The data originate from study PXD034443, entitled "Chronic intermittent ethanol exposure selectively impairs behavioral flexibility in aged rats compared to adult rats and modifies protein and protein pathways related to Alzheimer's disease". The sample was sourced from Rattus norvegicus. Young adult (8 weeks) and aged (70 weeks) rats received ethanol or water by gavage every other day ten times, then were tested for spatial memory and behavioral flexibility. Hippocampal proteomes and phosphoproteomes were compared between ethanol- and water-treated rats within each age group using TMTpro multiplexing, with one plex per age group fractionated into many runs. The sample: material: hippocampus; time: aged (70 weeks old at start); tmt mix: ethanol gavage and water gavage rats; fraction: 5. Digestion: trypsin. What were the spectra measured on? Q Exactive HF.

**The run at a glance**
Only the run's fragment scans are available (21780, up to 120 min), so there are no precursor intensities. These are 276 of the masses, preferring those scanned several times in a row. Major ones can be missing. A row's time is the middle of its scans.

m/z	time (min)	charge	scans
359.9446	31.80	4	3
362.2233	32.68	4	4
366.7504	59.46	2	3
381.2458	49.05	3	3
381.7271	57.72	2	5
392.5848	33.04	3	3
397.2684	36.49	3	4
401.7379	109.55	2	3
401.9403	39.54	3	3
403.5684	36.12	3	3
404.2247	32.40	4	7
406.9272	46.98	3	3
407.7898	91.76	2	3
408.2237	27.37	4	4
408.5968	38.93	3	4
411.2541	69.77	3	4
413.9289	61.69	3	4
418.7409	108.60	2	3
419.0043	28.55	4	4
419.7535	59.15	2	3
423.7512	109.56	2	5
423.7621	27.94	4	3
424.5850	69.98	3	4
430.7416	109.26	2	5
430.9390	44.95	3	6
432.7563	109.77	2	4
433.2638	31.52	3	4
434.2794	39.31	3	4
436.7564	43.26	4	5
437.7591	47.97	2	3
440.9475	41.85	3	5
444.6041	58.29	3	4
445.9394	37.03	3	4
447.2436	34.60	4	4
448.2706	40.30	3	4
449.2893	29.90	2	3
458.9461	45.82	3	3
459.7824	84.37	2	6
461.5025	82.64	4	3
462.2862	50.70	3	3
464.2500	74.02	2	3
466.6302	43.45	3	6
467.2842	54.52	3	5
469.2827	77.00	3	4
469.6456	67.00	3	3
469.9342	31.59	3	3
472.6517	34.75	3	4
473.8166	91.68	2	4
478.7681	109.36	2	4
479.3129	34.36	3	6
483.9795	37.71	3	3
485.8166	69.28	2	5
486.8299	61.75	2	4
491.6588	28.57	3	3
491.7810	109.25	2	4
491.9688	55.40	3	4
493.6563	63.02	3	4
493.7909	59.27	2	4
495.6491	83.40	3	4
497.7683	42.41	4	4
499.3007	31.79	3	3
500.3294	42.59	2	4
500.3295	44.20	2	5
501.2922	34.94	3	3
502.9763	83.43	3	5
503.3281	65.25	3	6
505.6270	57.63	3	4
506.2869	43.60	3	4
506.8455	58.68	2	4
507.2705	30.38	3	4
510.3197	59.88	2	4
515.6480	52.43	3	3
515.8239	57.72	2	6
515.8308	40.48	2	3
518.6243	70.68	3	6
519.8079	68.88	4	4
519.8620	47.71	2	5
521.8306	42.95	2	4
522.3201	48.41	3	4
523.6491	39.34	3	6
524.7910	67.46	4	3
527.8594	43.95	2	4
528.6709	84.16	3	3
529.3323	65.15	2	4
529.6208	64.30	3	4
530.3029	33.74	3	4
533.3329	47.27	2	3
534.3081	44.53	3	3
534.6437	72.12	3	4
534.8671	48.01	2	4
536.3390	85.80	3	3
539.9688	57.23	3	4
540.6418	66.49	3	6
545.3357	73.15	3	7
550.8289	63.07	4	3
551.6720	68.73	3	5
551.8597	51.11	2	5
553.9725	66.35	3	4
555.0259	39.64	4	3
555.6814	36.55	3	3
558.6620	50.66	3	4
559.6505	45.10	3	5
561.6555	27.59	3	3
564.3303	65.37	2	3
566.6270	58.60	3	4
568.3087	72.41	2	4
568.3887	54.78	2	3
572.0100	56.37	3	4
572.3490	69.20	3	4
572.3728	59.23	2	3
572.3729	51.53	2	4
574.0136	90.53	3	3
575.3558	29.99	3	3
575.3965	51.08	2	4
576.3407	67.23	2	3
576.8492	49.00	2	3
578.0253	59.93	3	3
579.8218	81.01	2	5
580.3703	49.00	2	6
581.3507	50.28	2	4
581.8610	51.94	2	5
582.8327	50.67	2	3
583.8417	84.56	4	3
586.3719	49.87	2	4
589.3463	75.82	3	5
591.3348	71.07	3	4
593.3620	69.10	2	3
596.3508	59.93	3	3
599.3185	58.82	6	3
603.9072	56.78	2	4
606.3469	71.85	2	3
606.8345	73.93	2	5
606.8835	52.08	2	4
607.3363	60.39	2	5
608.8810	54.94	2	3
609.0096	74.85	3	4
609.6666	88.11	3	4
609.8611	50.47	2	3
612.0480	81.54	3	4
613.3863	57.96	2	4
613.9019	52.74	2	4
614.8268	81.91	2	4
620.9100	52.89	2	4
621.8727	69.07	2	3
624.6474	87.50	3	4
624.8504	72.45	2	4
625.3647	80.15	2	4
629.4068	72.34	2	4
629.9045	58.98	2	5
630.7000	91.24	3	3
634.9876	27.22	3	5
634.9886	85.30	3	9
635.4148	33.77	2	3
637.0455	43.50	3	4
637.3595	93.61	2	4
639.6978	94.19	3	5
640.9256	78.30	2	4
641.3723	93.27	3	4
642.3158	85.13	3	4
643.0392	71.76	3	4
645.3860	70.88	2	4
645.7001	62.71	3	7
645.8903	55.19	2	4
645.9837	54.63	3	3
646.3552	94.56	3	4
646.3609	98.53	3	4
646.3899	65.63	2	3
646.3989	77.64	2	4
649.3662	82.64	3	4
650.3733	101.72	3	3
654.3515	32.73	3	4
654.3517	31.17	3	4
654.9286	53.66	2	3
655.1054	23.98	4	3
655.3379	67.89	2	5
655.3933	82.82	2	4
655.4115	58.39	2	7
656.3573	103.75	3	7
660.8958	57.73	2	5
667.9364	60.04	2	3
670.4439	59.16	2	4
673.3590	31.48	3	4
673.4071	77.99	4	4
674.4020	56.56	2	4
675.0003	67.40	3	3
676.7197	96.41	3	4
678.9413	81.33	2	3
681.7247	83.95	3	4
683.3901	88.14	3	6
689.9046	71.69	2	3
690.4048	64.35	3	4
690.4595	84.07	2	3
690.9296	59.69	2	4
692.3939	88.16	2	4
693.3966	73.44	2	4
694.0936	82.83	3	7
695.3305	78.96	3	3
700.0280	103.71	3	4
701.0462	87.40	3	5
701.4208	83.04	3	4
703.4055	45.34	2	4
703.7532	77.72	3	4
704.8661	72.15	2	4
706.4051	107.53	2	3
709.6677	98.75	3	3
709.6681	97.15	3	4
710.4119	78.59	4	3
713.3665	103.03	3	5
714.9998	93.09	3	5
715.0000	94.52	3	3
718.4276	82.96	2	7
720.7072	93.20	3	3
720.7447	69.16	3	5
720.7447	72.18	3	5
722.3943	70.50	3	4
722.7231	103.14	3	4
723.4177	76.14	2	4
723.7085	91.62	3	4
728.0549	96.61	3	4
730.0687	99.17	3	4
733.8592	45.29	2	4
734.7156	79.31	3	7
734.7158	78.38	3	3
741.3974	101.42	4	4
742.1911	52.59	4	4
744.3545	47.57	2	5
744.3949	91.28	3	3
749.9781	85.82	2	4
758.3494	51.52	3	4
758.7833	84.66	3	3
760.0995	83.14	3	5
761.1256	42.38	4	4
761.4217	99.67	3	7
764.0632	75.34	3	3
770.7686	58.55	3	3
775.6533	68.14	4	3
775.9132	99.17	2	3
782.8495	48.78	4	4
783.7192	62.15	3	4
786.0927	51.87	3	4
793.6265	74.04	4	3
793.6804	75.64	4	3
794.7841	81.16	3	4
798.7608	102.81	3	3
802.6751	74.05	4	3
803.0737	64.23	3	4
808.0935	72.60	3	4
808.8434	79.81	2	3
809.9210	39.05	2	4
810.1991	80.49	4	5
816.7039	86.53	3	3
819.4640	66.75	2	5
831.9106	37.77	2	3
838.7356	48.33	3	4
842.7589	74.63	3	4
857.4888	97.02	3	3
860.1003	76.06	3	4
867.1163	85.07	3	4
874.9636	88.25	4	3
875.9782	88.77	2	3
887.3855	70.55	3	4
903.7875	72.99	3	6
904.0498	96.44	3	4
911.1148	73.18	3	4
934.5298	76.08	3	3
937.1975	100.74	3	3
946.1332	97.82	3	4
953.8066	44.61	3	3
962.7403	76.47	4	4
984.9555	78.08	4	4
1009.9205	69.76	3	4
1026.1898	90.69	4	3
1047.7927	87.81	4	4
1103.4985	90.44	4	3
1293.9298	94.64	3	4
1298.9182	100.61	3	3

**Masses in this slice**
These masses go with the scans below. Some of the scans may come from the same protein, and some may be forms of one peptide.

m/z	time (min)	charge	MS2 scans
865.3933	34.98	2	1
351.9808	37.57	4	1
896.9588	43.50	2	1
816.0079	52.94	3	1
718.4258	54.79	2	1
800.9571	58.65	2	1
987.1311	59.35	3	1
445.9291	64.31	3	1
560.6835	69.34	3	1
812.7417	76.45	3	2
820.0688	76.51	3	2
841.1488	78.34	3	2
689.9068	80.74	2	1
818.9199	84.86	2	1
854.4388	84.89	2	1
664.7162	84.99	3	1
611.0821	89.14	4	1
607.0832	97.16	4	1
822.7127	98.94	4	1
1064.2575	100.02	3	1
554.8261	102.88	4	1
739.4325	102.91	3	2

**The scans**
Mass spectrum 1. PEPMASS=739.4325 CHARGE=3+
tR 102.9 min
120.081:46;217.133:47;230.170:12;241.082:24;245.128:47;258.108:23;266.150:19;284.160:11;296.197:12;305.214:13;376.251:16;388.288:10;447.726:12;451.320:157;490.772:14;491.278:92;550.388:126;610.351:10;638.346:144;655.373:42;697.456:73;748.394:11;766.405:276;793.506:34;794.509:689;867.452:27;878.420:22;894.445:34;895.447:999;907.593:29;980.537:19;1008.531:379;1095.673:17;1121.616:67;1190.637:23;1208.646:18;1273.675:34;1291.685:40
Proposed peptides:
#1 (+304.21)-ADFQEIISTLPFVK(+304.21), 0.99
Source protein: Protein TANC1 (Tanc1, Q6F6B3)
Matched peaks: 120.08 immonium F, 217.13 internal PF-28, 245.13 internal PF, 258.11 internal QE, 305.21 whole tag, 376.25 b1, 451.32 y1, 491.28 b2, 550.39 y2, 610.35 a3, 638.35 b3, 697.46 y3, 748.39 b4-18, 766.41 b4, 794.51 y4, 867.45 a5, 878.42 b5-17, 895.45 b5, 907.59 y5, 980.54 a6, 1008.53 b6, 1095.67 y7, 1121.62 b7, 1190.64 b8-18, 1208.65 b8, 1291.69 b9-18

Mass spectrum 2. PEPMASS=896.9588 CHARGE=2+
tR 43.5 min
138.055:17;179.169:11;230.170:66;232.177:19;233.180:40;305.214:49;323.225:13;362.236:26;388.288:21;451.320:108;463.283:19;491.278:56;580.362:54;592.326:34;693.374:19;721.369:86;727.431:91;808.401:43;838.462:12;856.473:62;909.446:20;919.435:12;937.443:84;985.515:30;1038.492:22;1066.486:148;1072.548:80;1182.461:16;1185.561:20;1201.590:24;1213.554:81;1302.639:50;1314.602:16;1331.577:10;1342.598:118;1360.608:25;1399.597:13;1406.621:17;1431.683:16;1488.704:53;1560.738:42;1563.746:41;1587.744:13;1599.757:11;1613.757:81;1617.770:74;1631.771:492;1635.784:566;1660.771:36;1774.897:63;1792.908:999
Proposed peptides:
#1 (+304.21)-GETESEEFEK(+304.21), 0.99
Source protein: Non-muscle caldesmon (Cald1, Q62736)
Matched peaks: 305.21 whole tag, 362.24 b1, 451.32 y1, 463.28 a2, 491.28 b2, 580.36 y2, 592.33 b3, 693.37 a4, 721.37 b4, 727.43 y3, 808.40 b5, 838.46 y4-18, 856.47 y4, 909.45 a6, 919.44 b6-18, 937.44 b6, 985.52 y5, 1038.49 a7, 1066.49 b7, 1072.55 y6, 1185.56 a8, 1201.59 y7, 1213.55 b8, 1302.64 y8, 1314.60 a9, 1342.60 b9, 1431.68 y9, 1792.91 precursor

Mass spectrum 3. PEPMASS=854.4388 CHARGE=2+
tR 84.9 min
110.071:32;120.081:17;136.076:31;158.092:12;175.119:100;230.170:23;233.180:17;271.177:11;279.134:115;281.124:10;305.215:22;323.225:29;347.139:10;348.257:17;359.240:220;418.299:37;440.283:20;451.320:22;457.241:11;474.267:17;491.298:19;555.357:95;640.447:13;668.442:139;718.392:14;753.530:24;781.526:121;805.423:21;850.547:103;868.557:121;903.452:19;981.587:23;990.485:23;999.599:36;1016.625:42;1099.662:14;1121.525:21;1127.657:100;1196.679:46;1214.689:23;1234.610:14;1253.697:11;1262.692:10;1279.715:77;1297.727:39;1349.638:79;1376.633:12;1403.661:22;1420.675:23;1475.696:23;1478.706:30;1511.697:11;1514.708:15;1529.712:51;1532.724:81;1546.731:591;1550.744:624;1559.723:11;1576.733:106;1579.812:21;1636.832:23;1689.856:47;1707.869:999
Proposed peptides:
#1 (+304.21)-AGGYSYSMLDAIR, 0.90
Source protein: Guanine deaminase (Gda, Q9WTT6)
Matched peaks: 136.08 immonium Y, 158.09 y1-17, 175.12 y1, 271.18 y2-17, 305.22 whole tag, 348.26 a1, 359.24 y3, 457.24 y4-17, 474.27 y4, 718.39 y6, 805.42 y7, 903.45 b6, 990.49 b7, 1121.53 b8, 1234.61 b9, 1349.64 b10, 1420.68 b11, 1707.87 precursor

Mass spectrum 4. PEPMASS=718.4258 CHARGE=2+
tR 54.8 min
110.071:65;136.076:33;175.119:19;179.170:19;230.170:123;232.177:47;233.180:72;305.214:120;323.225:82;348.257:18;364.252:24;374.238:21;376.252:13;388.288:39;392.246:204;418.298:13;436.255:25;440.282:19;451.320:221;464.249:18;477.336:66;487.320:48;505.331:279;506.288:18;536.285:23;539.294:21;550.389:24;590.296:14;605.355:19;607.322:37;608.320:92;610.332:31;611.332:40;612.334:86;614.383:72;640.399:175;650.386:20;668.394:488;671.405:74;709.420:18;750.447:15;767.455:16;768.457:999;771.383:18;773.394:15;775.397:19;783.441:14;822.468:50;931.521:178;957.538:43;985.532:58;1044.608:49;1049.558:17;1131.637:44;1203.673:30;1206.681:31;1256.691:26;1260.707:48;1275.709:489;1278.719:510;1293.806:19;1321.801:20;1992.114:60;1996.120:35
Proposed peptides:
#1 (+304.21)-SLYPGYK(+304.21), 0.99
Source protein: Guanine deaminase (Gda, Q9WTT6)
Matched peaks: 136.08 immonium Y, 305.21 whole tag, 364.25 a1, 392.25 b1, 451.32 y1, 477.34 a2, 487.32 b2-18, 505.33 b2, 614.38 y2, 640.40 a3, 650.39 b3-18, 668.39 b3, 671.41 y3, 709.42 precursor-18(2+), 750.45 y4-18, 768.46 y4, 822.47 b5, 931.52 y5, 957.54 a6, 985.53 b6, 1044.61 y6

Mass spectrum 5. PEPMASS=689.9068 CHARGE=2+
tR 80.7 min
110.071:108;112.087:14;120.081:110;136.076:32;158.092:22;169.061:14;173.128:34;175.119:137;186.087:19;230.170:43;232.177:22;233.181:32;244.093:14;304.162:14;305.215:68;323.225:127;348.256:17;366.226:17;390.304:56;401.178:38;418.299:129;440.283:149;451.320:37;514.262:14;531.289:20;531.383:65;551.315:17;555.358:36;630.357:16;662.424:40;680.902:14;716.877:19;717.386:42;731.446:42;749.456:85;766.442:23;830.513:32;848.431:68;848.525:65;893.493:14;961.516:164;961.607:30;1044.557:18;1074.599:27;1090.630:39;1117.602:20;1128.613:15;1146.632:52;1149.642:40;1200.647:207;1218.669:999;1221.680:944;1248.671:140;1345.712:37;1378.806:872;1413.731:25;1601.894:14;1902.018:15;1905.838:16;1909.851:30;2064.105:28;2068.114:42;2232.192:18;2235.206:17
Proposed peptides:
#1 (+304.21)-IIMSVLNER, 0.99
Source protein: Complement C2 (C2, A0A8J8YKQ8)
Matched peaks: 112.09 immonium R-17, 158.09 y1-17, 175.12 y1, 304.16 y2, 305.22 whole tag, 390.30 a1, 401.18 y3-17, 418.30 b1, 514.26 y4-17, 531.29 y4, 531.38 b2, 630.36 y5, 662.42 b3, 680.90 precursor-18(2+), 717.39 y6, 731.45 b4-18, 749.46 b4, 830.51 b5-18, 848.43 y7, 848.53 b5, 961.52 y8, 961.61 b6, 1378.81 precursor

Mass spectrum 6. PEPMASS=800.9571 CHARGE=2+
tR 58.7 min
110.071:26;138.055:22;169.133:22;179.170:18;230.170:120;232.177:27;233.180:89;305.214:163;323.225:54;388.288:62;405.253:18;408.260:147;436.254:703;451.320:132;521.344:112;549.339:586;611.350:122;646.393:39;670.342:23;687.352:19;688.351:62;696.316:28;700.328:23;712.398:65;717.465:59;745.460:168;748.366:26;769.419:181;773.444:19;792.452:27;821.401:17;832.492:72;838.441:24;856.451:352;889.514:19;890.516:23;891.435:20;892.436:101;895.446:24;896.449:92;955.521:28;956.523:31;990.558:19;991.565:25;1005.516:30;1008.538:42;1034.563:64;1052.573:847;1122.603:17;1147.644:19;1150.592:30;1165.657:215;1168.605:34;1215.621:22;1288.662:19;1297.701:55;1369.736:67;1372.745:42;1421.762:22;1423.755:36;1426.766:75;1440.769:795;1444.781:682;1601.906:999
Proposed peptides:
#1 (+304.21)-MLPVSGTC(+57.02)K(+304.21), 0.99
Source protein: THUMP domain containing 1 (AABR07005588.1, A0ABK0LET2)
Matched peaks: 305.21 whole tag, 408.26 a1, 436.25 b1, 451.32 y1, 521.34 a2, 549.34 b2, 611.35 y2, 646.39 b3, 712.40 y3, 717.47 a4, 745.46 b4, 769.42 y4, 832.49 b5, 838.44 y5-18, 856.45 y5, 889.51 b6, 955.52 y6, 956.52 y6 13C, 990.56 b7, 1034.56 y7-18, 1052.57 y7, 1122.60 a8, 1147.64 y8-18, 1150.59 b8, 1165.66 y8

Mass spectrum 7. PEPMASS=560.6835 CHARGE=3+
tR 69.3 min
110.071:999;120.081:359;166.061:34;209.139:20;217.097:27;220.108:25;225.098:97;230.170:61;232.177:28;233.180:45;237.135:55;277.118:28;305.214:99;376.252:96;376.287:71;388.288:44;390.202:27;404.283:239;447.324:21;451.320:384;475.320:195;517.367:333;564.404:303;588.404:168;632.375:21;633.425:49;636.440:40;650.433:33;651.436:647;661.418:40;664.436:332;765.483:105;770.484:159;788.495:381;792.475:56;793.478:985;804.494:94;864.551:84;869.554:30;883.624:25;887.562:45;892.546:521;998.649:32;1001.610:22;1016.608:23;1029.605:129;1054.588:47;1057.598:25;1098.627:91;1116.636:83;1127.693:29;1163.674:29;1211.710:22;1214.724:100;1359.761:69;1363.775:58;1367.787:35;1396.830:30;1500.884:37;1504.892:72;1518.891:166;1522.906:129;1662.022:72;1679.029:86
Proposed peptides:
#1 (+304.21)-VLFEVHSLK(+304.21), 0.99
Source protein: Nuclear receptor binding protein 2 (Nrbp2, D3ZA69)
Matched peaks: 110.07 immonium H, 120.08 immonium F, 209.14 internal VH-28, 225.10 internal HS, 237.14 internal VH, 277.12 internal FE, 305.21 whole tag, 376.29 a1, 390.20 internal LFE, 404.28 b1, 451.32 y1, 517.37 b2, 564.40 y2, 633.43 y3-18, 636.44 a3, 651.44 y3, 664.44 b3, 765.48 a4, 770.48 y4-18, 788.50 y4, 793.48 b4, 864.55 a5, 869.55 y5-18, 887.56 y5, 892.55 b5, 1001.61 a6, 1016.61 y6, 1029.61 b6, 1098.63 b7-18, 1116.64 b7, 1163.67 y7, 1211.71 b8-18

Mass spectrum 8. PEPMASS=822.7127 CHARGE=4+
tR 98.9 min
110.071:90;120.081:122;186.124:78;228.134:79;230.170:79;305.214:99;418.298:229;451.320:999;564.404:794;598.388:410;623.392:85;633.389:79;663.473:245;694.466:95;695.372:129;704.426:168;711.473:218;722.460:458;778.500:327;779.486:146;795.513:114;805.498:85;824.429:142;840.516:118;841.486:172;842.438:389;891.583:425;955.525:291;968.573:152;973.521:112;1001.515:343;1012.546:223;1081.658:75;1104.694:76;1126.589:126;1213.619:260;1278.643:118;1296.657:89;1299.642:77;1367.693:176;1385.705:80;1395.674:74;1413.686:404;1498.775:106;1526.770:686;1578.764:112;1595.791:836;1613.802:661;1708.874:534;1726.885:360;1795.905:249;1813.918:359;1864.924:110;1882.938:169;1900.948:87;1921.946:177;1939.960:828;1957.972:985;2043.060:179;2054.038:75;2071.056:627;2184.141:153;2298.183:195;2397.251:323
Proposed peptides:
#1 (+304.21)-GASIAHC(+57.02)PNSNLSLSSGLLNVLDVLK(+304.21), 0.99
Source protein: Guanine deaminase (Gda, Q9WTT6)
Matched peaks: 110.07 immonium H, 228.13 internal NL, 305.21 whole tag, 451.32 y1, 564.40 y2, 633.39 b4, 663.47 y3, 704.43 b5, 778.50 y4, 841.49 b6, 891.58 y5, 973.52 a7, 1001.52 b7, 1104.69 y7, 1299.64 b10, 1395.67 b11-18, 1413.69 b11, 1498.78 a12, 1526.77 b12, 1595.79 b13-18, 1613.80 b13, 1708.87 b14-18, 1726.89 b14, 1795.91 b15-18, 1813.92 b15, 1882.94 b16-18, 1900.95 b16, 1939.96 b17-18, 1957.97 b17, 2043.06 a18, 2054.04 b18-17, 2071.06 b18, 2184.14 b19, 2298.18 b20, 2397.25 b21

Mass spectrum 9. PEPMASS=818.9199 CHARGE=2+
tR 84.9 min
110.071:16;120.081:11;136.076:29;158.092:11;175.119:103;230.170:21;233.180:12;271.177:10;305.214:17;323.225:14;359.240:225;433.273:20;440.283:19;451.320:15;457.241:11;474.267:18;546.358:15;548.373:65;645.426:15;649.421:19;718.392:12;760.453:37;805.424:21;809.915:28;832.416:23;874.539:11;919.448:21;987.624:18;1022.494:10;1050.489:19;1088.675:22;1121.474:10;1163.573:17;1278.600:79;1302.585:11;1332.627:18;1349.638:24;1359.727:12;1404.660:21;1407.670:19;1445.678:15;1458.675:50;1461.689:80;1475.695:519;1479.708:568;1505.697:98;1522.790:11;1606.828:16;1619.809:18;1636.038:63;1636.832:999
Compared with scan 3, this peptide measures about 71.04 Da lighter. Recurring here: scan 3's y1, y3, y4, y6 and y7. Shifted by that mass: scan 3's b6 to 832.42 (b5 here), b7 to 919.45 (b6 here), b8 to 1050.49 (b7 here), b9 to 1163.57 (b8 here), b10 to 1278.60 (b9 here).
Proposed peptides:
#1 (+304.21)-GGYSYSMLDAIR, 0.99
Source protein: Guanine deaminase (Gda, Q9WTT6)
Matched peaks: 136.08 immonium Y, 158.09 y1-17, 175.12 y1, 271.18 y2-17, 305.21 whole tag, 359.24 y3, 457.24 y4-17, 474.27 y4, 718.39 y6, 805.42 y7, 809.92 precursor-18(2+), 832.42 b5, 919.45 b6, 1022.49 a7, 1050.49 b7, 1163.57 b8, 1278.60 b9, 1349.64 b10, 1636.83 precursor

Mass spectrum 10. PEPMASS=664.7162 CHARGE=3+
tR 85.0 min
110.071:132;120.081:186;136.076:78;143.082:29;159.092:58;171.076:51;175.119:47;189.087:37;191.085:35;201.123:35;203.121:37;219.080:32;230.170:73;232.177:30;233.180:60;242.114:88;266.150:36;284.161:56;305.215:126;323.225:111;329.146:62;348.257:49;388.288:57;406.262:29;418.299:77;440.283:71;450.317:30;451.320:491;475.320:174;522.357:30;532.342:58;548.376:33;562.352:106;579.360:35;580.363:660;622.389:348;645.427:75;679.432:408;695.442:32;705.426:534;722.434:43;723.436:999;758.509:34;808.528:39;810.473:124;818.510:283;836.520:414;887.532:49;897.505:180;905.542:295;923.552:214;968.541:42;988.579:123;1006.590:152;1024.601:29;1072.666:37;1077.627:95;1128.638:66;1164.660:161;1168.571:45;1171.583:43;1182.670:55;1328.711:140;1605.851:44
Proposed peptides:
#1 (+304.21)-GIFTISTASMVEK(+304.21), 0.99
Source protein: Heat shock protein 105 kDa (Hsph1, Q66HA8)
Matched peaks: 120.08 immonium F, 171.08 internal ST-18, 189.09 internal ST, 191.09 internal SM-28, 201.12 internal IS, 219.08 internal SM, 305.22 whole tag, 451.32 y1, 475.32 b2, 562.35 y2-18, 580.36 y2, 622.39 b3, 679.43 y3, 695.44 a4, 705.43 b4-18, 723.44 b4, 808.53 a5, 810.47 y4, 818.51 b5-18, 836.52 b5, 897.51 y5, 905.54 b6-18, 923.55 b6, 968.54 y6, 1006.59 b7-18, 1024.60 b7, 1077.63 b8-18, 1164.66 b9-18, 1182.67 b9

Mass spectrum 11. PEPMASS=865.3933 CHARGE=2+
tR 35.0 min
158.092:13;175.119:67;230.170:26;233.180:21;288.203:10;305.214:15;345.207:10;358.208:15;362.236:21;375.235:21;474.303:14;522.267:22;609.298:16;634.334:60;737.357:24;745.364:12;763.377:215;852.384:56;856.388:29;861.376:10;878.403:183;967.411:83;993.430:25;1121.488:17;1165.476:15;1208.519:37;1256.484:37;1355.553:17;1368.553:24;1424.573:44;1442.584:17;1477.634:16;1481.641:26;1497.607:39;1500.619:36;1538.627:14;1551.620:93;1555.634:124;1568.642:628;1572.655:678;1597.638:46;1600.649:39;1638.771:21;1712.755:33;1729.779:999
Proposed peptides:
#1 (+304.21)-GC(+57.02)SQDDEC(+57.02)VSLR, 0.99
Source protein: Disks large-associated protein 1 (Dlgap1, P97836)
Matched peaks: 158.09 y1-17, 175.12 y1, 288.20 y2, 305.21 whole tag, 358.21 y3-17, 362.24 b1, 375.24 y3, 474.30 y4, 522.27 b2, 609.30 b3, 634.33 y5, 737.36 b4, 745.36 y6-18, 763.38 y6, 852.38 b5, 856.39 precursor-18(2+), 861.38 y7-17, 878.40 y7, 967.41 b6, 993.43 y8, 1121.49 y9, 1208.52 y10, 1256.48 b8, 1355.55 b9, 1368.55 y11, 1424.57 b10-18, 1442.58 b10, 1729.78 precursor

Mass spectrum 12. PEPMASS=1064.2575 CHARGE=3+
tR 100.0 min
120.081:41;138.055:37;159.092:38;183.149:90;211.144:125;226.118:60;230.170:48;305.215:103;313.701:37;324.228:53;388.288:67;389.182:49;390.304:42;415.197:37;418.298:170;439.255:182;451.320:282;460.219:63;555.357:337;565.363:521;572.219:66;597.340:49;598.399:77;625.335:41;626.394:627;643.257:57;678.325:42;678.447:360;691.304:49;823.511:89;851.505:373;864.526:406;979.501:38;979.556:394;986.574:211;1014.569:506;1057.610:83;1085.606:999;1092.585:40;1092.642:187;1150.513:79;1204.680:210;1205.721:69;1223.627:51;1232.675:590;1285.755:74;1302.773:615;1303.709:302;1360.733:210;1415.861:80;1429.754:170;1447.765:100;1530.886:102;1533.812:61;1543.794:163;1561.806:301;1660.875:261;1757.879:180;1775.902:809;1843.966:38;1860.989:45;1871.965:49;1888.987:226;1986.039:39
Proposed peptides:
#1 (+304.21)-IHAPQYAFAGSNVDLPLLDWLNK(+304.21), 0.99
Source protein: Guanine deaminase (Gda, Q9WTT6)
Matched peaks: 120.08 immonium F, 159.09 immonium W, 183.15 internal LP-28, 211.14 internal LP, 226.12 internal PQ, 305.22 whole tag, 313.70 b3(2+), 324.23 internal LPL, 389.18 internal PQY, 390.30 a1, 415.20 internal LDW, 418.30 b1, 439.26 internal DLPL, 451.32 y1, 460.22 internal APQY, 555.36 b2, 565.36 y2, 598.40 a3, 625.34 internal PLLDW, 626.39 b3, 678.33 internal PQYAFA, 678.45 y3, 823.51 a5, 851.51 b5, 864.53 y4, 979.56 y5, 986.57 a6, 1014.57 b6, 1057.61 a7, 1085.61 b7, 1092.64 y6, 1204.68 a8, 1205.72 y7, 1232.68 b8, 1285.76 y8-17, 1302.77 y8, 1303.71 b9, 1360.73 b10, 1415.86 y9, 1429.75 b11-18, 1447.77 b11, 1530.89 y10, 1533.81 a12, 1543.79 b12-18, 1561.81 b12, 1660.88 b13, 1757.88 b14-18, 1775.90 b14, 1860.99 a15, 1871.97 b15-17, 1888.99 b15, 1986.04 b16

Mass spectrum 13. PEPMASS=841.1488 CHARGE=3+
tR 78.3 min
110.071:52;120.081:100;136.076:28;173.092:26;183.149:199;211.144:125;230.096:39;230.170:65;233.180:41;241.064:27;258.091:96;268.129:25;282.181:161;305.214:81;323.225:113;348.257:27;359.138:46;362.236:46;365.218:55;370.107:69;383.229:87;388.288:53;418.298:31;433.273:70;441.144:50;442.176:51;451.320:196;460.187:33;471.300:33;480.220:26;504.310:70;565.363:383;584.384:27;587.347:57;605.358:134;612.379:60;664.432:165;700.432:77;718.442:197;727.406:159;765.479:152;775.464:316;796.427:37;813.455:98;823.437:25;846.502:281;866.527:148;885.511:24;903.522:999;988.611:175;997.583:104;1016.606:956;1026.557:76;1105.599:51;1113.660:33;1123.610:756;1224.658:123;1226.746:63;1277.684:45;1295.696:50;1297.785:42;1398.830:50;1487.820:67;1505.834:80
Proposed peptides:
#1 (+304.21)-QATLGAGLPIATPC(+57.02)TTVNK(+304.21), 0.99
Source protein: Acetyl-CoA acetyltransferase, mitochondrial (Acat1, P17764)
Matched peaks: 173.09 internal AT, 183.15 internal LP-28, 211.14 internal LP, 230.10 internal PC(+57.02)-28, 258.09 internal PC(+57.02), 282.18 internal PIA, 305.21 whole tag, 359.14 internal TPC(+57.02), 383.23 internal PIAT, 433.27 b1, 451.32 y1, 460.19 internal TPC(+57.02)T, 504.31 b2, 565.36 y2, 587.35 b3-18, 605.36 b3, 664.43 y3, 700.43 b4-18, 718.44 b4, 765.48 y4, 775.46 b5, 846.50 b6, 866.53 y5, 885.51 b7-18, 903.52 b7, 988.61 a8, 1016.61 b8, 1026.56 y6, 1105.60 y7-18, 1113.66 b9, 1123.61 y7, 1224.66 y8, 1226.75 b10, 1277.68 y9-18, 1295.70 y9, 1297.79 b11, 1398.83 b12, 1487.82 y11-18, 1505.83 y11

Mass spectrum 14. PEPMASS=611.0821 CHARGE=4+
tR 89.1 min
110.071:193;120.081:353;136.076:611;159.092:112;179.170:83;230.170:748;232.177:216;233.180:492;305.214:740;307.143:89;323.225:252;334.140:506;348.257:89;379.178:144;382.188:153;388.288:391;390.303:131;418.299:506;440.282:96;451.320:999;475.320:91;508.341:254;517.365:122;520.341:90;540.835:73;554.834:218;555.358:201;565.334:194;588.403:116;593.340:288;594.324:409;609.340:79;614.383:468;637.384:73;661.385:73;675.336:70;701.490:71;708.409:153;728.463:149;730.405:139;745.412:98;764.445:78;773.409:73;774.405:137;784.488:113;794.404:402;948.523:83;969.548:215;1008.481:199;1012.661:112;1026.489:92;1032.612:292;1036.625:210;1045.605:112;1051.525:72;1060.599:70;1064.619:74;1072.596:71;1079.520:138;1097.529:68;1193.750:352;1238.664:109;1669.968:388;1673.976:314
Proposed peptides:
#1 (+304.21)-LM(+15.99)NDMTAVALNYGIYK(+304.21), 0.99
Source protein: Heat shock protein 105 kDa (Hsph1, Q66HA8)
Matched peaks: 136.08 immonium Y, 305.21 whole tag, 390.30 a1, 418.30 b1, 451.32 y1, 565.33 b2, 614.38 y2, 708.41 y10(2+), 730.41 b4-64, 784.49 y4, 794.40 b4, 1008.48 b6-18, 1026.49 b6, 1079.52 b7-18, 1097.53 b7

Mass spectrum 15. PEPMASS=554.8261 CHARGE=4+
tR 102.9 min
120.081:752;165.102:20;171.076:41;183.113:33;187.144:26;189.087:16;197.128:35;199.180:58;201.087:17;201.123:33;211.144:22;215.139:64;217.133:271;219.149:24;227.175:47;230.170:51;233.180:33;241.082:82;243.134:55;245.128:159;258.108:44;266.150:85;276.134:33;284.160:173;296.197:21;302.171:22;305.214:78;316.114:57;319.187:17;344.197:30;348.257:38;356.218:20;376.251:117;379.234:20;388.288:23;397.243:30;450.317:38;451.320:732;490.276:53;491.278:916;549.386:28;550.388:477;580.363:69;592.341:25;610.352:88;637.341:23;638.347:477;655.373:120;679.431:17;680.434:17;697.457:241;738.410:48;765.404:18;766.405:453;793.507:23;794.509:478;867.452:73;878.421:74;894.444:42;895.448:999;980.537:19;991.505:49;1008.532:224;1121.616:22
The same neutral mass as scan 1, in a different charge state and at about the same time. Shared peaks include that scan's b4, b5, b6, b7, y1, y2, y3 and y4.
Proposed peptides:
#1 (+304.21)-ADFQEIISTLPFVK(+304.21), 0.99
Source protein: Protein TANC1 (Tanc1, Q6F6B3)
Matched peaks: 120.08 immonium F, 171.08 internal ST-18, 183.11 internal IS-18, 187.14 internal TL-28, 189.09 internal ST, 197.13 internal TL-18, 199.18 internal II-28, 201.12 internal IS, 211.14 internal LP, 215.14 internal TL, 217.13 internal PF-28, 227.18 internal II, 243.13 internal EI, 245.13 internal PF, 258.11 internal QE, 276.13 internal FQ, 284.16 internal IST-18, 302.17 internal IST, 305.21 whole tag, 344.20 internal PFV, 348.26 a1, 356.22 internal EII, 376.25 b1, 451.32 y1, 491.28 b2, 550.39 y2, 610.35 a3, 638.35 b3, 680.43 y3-17, 697.46 y3, 738.41 a4, 766.41 b4, 794.51 y4, 867.45 a5, 878.42 b5-17, 895.45 b5, 980.54 a6, 991.51 b6-17, 1008.53 b6, 1121.62 b7

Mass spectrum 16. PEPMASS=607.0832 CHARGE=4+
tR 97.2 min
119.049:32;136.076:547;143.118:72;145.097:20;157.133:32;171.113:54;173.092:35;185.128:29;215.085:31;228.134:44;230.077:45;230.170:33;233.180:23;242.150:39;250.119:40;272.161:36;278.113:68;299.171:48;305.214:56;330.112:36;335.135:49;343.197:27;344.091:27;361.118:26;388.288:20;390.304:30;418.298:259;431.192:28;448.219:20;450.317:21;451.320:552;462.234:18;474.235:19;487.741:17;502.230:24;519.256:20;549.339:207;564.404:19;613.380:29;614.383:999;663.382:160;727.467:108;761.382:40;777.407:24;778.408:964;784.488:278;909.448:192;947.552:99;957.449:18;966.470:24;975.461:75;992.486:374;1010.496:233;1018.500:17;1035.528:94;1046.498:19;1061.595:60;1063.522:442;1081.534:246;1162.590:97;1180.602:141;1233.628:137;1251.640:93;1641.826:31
Against scan 14, the neutral mass is about 16.00 Da lighter. Recurring here: scan 14's b1, y1, y2 and y4. Moved by the same mass: that scan's b2 to 549.34, b4 to 778.41, b6 to 1010.50, b7 to 1081.53.
Proposed peptides:
#1 (+304.21)-LMNDMTAVALNYGIYK(+304.21), 0.99
Source protein: Heat shock protein 105 kDa (Hsph1, Q66HA8)
Matched peaks: 136.08 immonium Y, 143.12 internal AV-28, 145.10 internal TA-28, 157.13 internal AL-28, 171.11 internal AV, 173.09 internal TA, 185.13 internal AL, 228.13 internal LN, 230.08 internal ND, 242.15 internal AVA, 250.12 internal NY-28, 272.16 internal TAV, 278.11 internal NY, 299.17 internal ALN, 305.21 whole tag, 335.14 internal NYG, 343.20 internal TAVA, 361.12 internal MND, 390.30 a1, 418.30 b1, 448.22 internal LNYG, 451.32 y1, 462.23 internal ALNY, 549.34 b2, 614.38 y2, 663.38 b3, 727.47 y3, 761.38 b4-17, 778.41 b4, 784.49 y4, 909.45 b5, 947.55 y5, 992.49 b6-18, 1010.50 b6, 1061.60 y6, 1063.52 b7-18, 1081.53 b7, 1162.59 b8-18, 1180.60 b8, 1233.63 b9-18, 1251.64 b9, 1641.83 b12

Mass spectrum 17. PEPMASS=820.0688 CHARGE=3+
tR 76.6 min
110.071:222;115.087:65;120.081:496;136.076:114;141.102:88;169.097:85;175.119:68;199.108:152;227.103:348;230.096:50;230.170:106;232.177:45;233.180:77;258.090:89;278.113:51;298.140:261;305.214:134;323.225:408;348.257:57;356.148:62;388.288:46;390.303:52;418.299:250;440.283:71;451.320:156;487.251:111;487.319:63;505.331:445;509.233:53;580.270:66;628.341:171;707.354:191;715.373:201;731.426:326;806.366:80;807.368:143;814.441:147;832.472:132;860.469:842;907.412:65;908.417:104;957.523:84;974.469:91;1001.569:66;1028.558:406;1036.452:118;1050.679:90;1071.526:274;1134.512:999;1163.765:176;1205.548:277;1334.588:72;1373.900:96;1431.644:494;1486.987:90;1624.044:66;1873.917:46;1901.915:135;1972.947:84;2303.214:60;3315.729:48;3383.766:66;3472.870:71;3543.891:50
Proposed peptides: no confident match

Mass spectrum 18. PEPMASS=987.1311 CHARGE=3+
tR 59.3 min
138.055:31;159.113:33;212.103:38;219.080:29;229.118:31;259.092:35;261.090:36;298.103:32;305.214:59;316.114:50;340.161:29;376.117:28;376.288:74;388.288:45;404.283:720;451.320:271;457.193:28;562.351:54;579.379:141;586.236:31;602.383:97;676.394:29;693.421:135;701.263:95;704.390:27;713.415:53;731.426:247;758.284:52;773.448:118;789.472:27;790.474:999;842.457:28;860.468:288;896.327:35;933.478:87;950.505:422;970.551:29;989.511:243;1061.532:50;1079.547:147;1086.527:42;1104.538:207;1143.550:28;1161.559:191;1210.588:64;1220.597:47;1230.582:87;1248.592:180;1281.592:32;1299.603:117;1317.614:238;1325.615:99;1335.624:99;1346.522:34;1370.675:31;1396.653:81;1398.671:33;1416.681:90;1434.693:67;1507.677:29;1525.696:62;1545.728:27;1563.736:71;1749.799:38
Proposed peptides:
#1 (+304.21)-VPTEEEDGSSVEADMEC(+57.02)PNQK(+304.21), 0.99
Source protein: Heat shock protein 105 kDa (Hsph1, Q66HA8)
Matched peaks: 212.10 internal PN, 229.12 internal VE, 259.09 internal EE, 261.09 internal ME, 298.10 internal EAD-18, 305.21 whole tag, 316.11 internal EAD, 340.16 internal PNQ, 376.12 internal DME, 376.29 a1, 404.28 b1, 451.32 y1, 457.19 internal PTEE, 562.35 y2-17, 579.38 y2, 586.24 internal PTEEE, 602.38 b3, 676.39 y3-17, 693.42 y3, 701.26 internal PTEEED, 713.42 b4-18, 731.43 b4, 773.45 y4-17, 790.47 y4, 842.46 b5-18, 860.47 b5, 933.48 y5-17, 950.51 y5, 989.51 b6, 1061.53 y6-18, 1079.55 y6, 1086.53 b7-18, 1104.54 b7, 1143.55 b8-18, 1161.56 b8, 1210.59 y7, 1220.60 a9, 1230.58 b9-18, 1248.59 b9, 1317.61 b10-18, 1325.62 y8, 1335.62 b10, 1396.65 y9, 1416.68 b11-18, 1434.69 b11, 1507.68 y10-18, 1525.70 y10, 1545.73 b12-18, 1563.74 b12, 1749.80 b14

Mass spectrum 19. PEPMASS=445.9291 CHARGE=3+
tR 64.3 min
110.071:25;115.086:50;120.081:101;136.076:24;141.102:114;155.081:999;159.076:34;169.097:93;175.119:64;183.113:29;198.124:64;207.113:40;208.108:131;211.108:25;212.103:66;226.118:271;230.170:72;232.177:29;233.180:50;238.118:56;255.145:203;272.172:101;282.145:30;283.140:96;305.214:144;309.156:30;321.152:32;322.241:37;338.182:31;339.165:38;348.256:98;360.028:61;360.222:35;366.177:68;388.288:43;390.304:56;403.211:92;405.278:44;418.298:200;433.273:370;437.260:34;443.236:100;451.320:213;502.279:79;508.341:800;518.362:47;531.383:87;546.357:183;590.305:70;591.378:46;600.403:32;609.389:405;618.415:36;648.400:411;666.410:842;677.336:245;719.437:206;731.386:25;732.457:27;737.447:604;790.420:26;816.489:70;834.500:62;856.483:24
Proposed peptides:
#1 (+304.21)-QLLSFGNPR, 0.99
Source protein: Tyrosine-protein kinase Fyn (Fyn, Q62844)
Matched peaks: 120.08 immonium F, 175.12 y1, 255.15 y2-17, 272.17 y2, 305.21 whole tag, 405.28 a1, 433.27 b1, 443.24 y4, 518.36 a2, 546.36 b2, 590.31 y5, 677.34 y6, 790.42 y7

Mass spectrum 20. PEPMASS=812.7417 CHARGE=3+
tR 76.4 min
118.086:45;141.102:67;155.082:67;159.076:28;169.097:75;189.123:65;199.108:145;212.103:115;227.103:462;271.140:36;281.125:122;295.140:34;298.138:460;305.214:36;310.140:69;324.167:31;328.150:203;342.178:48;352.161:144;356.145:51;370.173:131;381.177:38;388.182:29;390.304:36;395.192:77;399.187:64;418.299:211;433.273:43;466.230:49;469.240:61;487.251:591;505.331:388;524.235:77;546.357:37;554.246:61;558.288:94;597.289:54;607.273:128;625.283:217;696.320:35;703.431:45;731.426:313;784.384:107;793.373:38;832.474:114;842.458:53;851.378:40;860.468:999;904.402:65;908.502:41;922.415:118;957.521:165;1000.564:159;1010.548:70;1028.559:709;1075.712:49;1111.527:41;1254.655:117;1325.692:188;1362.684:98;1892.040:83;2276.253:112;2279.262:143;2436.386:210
Proposed peptides:
#1 (+304.21)-LSPEEPAPEAPETPEAPGGSAV, 0.99
Source protein: TSC22 domain family protein 3 (Tsc22d3, Q9EQZ1)
Matched peaks: 118.09 y1, 141.10 internal PA-28, 155.08 internal PG, 159.08 internal SA, 169.10 internal PA, 189.12 y2, 199.11 internal TP, 212.10 internal PGG, 227.10 internal PE, 298.14 internal EPA, 305.21 whole tag, 310.14 internal PET-18, 328.15 internal PET, 356.15 internal PEE, 370.17 internal PGGSA, 390.30 a1, 395.19 internal EPAP, 399.19 internal APET, 418.30 b1, 466.23 internal PAPEA, 469.24 y6-18, 487.25 y6, 505.33 b2, 524.24 internal PEEPA, 554.25 internal PETPE, 558.29 y7, 625.28 internal PEAPET, 703.43 a4, 731.43 b4, 784.38 y9, 832.47 a5, 842.46 b5-18, 860.47 b5, 957.52 b6, 1000.56 a7, 1010.55 b7-18, 1028.56 b7, 1111.53 y12, 1254.66 b9, 1325.69 b10
Probable co-eluting peptide: (+304.21)-QLPK(+304.21)PNQDTMQILFR/3 at m/z 813.13, with 546.36 b2, 908.50 y7, 1075.71 b4, 1362.68 y11, 1892.04 y13

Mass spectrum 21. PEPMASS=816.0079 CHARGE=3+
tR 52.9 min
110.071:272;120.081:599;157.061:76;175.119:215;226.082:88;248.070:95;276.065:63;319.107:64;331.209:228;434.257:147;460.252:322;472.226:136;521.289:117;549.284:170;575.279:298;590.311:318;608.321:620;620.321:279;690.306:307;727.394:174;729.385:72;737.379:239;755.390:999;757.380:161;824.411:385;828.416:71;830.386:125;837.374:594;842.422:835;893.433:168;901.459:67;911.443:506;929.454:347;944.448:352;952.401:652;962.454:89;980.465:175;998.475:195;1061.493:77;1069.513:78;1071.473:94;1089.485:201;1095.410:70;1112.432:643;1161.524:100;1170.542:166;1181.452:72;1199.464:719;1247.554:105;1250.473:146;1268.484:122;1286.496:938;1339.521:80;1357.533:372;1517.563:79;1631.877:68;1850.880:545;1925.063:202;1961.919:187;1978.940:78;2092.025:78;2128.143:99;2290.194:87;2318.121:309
Proposed peptides:
#1 (+304.21)-ESSFSSC(+57.02)ASSC(+57.02)DFDDEGVR, 0.99
Source protein: Leucine carboxyl methyltransferase 1 (Lcmt1, Q6P4Z6)
Matched peaks: 120.08 immonium F, 175.12 y1, 248.07 internal SC(+57.02), 276.07 internal C(+57.02)D, 319.11 internal SC(+57.02)A, 331.21 y3, 434.26 b1, 460.25 y4, 521.29 b2, 575.28 y5, 590.31 b3-18, 608.32 b3, 690.31 y6, 727.39 a4, 737.38 b4-18, 755.39 b4, 824.41 b5-18, 837.37 y7, 842.42 b5, 901.46 a6, 911.44 b6-18, 929.45 b6, 952.40 y8, 1061.49 a7, 1071.47 b7-18, 1089.49 b7, 1095.41 y9-17, 1112.43 y9, 1181.45 y10-18, 1199.46 y10, 1247.55 b9, 1268.48 y11-18, 1286.50 y11, 1339.52 y12-18, 1357.53 y12, 1517.56 y13

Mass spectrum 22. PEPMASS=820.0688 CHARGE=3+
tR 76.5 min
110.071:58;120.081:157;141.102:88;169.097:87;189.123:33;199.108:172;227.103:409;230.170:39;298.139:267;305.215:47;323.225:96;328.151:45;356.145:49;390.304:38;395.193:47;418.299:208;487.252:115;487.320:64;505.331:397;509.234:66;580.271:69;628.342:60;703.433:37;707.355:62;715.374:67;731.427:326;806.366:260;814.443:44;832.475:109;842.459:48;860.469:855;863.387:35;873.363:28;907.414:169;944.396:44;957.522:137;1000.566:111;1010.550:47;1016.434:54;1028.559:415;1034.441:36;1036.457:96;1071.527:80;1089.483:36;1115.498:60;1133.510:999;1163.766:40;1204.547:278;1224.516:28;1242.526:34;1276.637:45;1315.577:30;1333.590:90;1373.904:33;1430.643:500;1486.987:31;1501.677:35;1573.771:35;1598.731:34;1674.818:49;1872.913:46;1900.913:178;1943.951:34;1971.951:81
Relative to scan 20, this peptide measures about 21.98 Da heavier. Recurring here: that scan's b1, b2, b4, b5, b6, b7, y2 and y6. Shifted by that mass: that scan's y9 to 806.37, y12 to 1133.51.
Proposed peptides:
#1 (+304.21)-LSPEEPAPEAPETPEAPGGSAV with a sodium ion in place of a proton (+21.982 Da); the site is not settled, 0.90
Source protein: TSC22 domain family protein 3 (Tsc22d3, Q9EQZ1)
Matched peaks: 141.10 internal PA-28, 169.10 internal PA, 189.12 y2, 199.11 internal TP, 227.10 internal PE, 298.14 internal EPA, 305.22 whole tag, 328.15 internal PET, 356.15 internal PEE, 390.30 a1, 395.19 internal EPAP, 418.30 b1, 487.25 y6, 487.32 b2-18, 505.33 b2, 703.43 a4, 731.43 b4, 806.37 y9, 832.48 a5, 842.46 b5-18, 860.47 b5, 907.41 y10, 957.52 b6, 1000.57 a7, 1010.55 b7-18, 1028.56 b7, 1036.46 y11, 1115.50 y12-18, 1133.51 y12, 1204.55 y13, 1315.58 y14-18, 1333.59 y14, 1430.64 y15, 1501.68 y16, 1598.73 y17, 1872.91 a15, 1900.91 b15, 1943.95 a16, 1971.95 b16

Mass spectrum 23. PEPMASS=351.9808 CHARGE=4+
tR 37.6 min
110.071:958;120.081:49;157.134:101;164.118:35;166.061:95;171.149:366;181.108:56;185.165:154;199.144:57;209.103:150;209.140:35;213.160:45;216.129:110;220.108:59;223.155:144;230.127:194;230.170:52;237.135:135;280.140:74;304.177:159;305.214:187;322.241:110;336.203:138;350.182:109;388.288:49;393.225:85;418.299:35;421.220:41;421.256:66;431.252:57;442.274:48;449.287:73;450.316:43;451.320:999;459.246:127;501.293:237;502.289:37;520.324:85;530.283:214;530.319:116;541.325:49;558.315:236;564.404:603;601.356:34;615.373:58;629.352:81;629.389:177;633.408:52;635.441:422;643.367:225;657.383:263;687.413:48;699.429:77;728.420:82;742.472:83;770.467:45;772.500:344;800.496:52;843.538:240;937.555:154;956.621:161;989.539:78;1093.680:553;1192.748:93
Proposed peptides:
#1 IVVHLAHALK(+304.21), 0.99
Source protein: Acetyl-CoA acetyltransferase, mitochondrial (Acat1, P17764)
Matched peaks: 110.07 immonium H, 171.15 internal VV-28, 181.11 internal AH-28, 185.17 a2, 199.14 internal VV, 209.10 internal AH, 209.14 internal VH-28, 213.16 b2, 237.14 internal VH, 280.14 internal AHA, 305.21 whole tag, 336.20 internal VVH, 393.23 internal LAHA, 421.26 b8(2+), 449.29 b4, 451.32 y1, 459.25 internal HLAH, 564.40 y2, 633.41 b6, 635.44 y3, 742.47 a7, 770.47 b7, 772.50 y4, 843.54 y5, 956.62 y6, 1093.68 y7, 1192.75 y8

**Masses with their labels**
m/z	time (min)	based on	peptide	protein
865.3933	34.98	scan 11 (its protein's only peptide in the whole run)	(+304.21)-GC(+57.02)SQDDEC(+57.02)VSLR	Dlgap1 (rests on one peptide)
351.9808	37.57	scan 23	IVVHLAHALK(+304.21)	Acat1
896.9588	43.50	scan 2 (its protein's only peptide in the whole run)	(+304.21)-GETESEEFEK(+304.21)	Cald1 (rests on one peptide)
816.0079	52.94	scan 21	(+304.21)-ESSFSSC(+57.02)ASSC(+57.02)DFDDEGVR	Lcmt1
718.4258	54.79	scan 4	(+304.21)-SLYPGYK(+304.21)	Gda
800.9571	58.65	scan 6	(+304.21)-MLPVSGTC(+57.02)K(+304.21)	THUMP domain containing 1 (A0ABK0LET2)
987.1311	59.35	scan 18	(+304.21)-VPTEEEDGSSVEADMEC(+57.02)PNQK(+304.21)	Hsph1
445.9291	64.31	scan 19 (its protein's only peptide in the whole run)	(+304.21)-QLLSFGNPR	Fyn (rests on one peptide)
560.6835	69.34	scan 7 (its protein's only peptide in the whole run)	(+304.21)-VLFEVHSLK(+304.21)	Nrbp2 (rests on one peptide)
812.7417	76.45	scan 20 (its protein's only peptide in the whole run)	(+304.21)-LSPEEPAPEAPETPEAPGGSAV	Tsc22d3 (rests on one peptide)
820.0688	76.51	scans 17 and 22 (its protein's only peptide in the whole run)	(+304.21)-LSPEEPAPEAPETPEAPGGSAV, carrying a sodium ion in place of a proton (+21.982 Da) at an undetermined site	Tsc22d3 (rests on one peptide)
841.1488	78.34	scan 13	(+304.21)-QATLGAGLPIATPC(+57.02)TTVNK(+304.21)	Acat1
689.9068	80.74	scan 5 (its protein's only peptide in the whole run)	(+304.21)-IIMSVLNER	Complement C2 (A0A8J8YKQ8) (rests on one peptide)
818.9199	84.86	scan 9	(+304.21)-GGYSYSMLDAIR	Gda
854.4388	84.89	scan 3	(+304.21)-AGGYSYSMLDAIR	Gda
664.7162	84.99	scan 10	(+304.21)-GIFTISTASMVEK(+304.21)	Hsph1
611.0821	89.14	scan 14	(+304.21)-LM(+15.99)NDMTAVALNYGIYK(+304.21)	Hsph1
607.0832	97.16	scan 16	(+304.21)-LMNDMTAVALNYGIYK(+304.21)	Hsph1
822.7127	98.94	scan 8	(+304.21)-GASIAHC(+57.02)PNSNLSLSSGLLNVLDVLK(+304.21)	Gda
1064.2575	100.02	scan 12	(+304.21)-IHAPQYAFAGSNVDLPLLDWLNK(+304.21)	Gda
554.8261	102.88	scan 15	(+304.21)-ADFQEIISTLPFVK(+304.21)	Tanc1
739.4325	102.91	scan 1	(+304.21)-ADFQEIISTLPFVK(+304.21)	Tanc1

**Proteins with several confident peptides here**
- Scans 3, 4, 8, 9 and 12: 5 peptides of Guanine deaminase (Gda, Q9WTT6). These scans cover residues 83-105, 253-259, 295-320 and 332-344 of its 454 residues.
- Scans 10, 14, 16 and 18: 3 peptides of Heat shock protein 105 kDa (Hsph1, Q66HA8). These scans cover residues 170-185 and 488-521 of its 858 residues.
- Scans 13 and 23: 2 peptides of Acetyl-CoA acetyltransferase, mitochondrial (Acat1, P17764). These scans cover residues 103-121 and 391-400 of its 424 residues.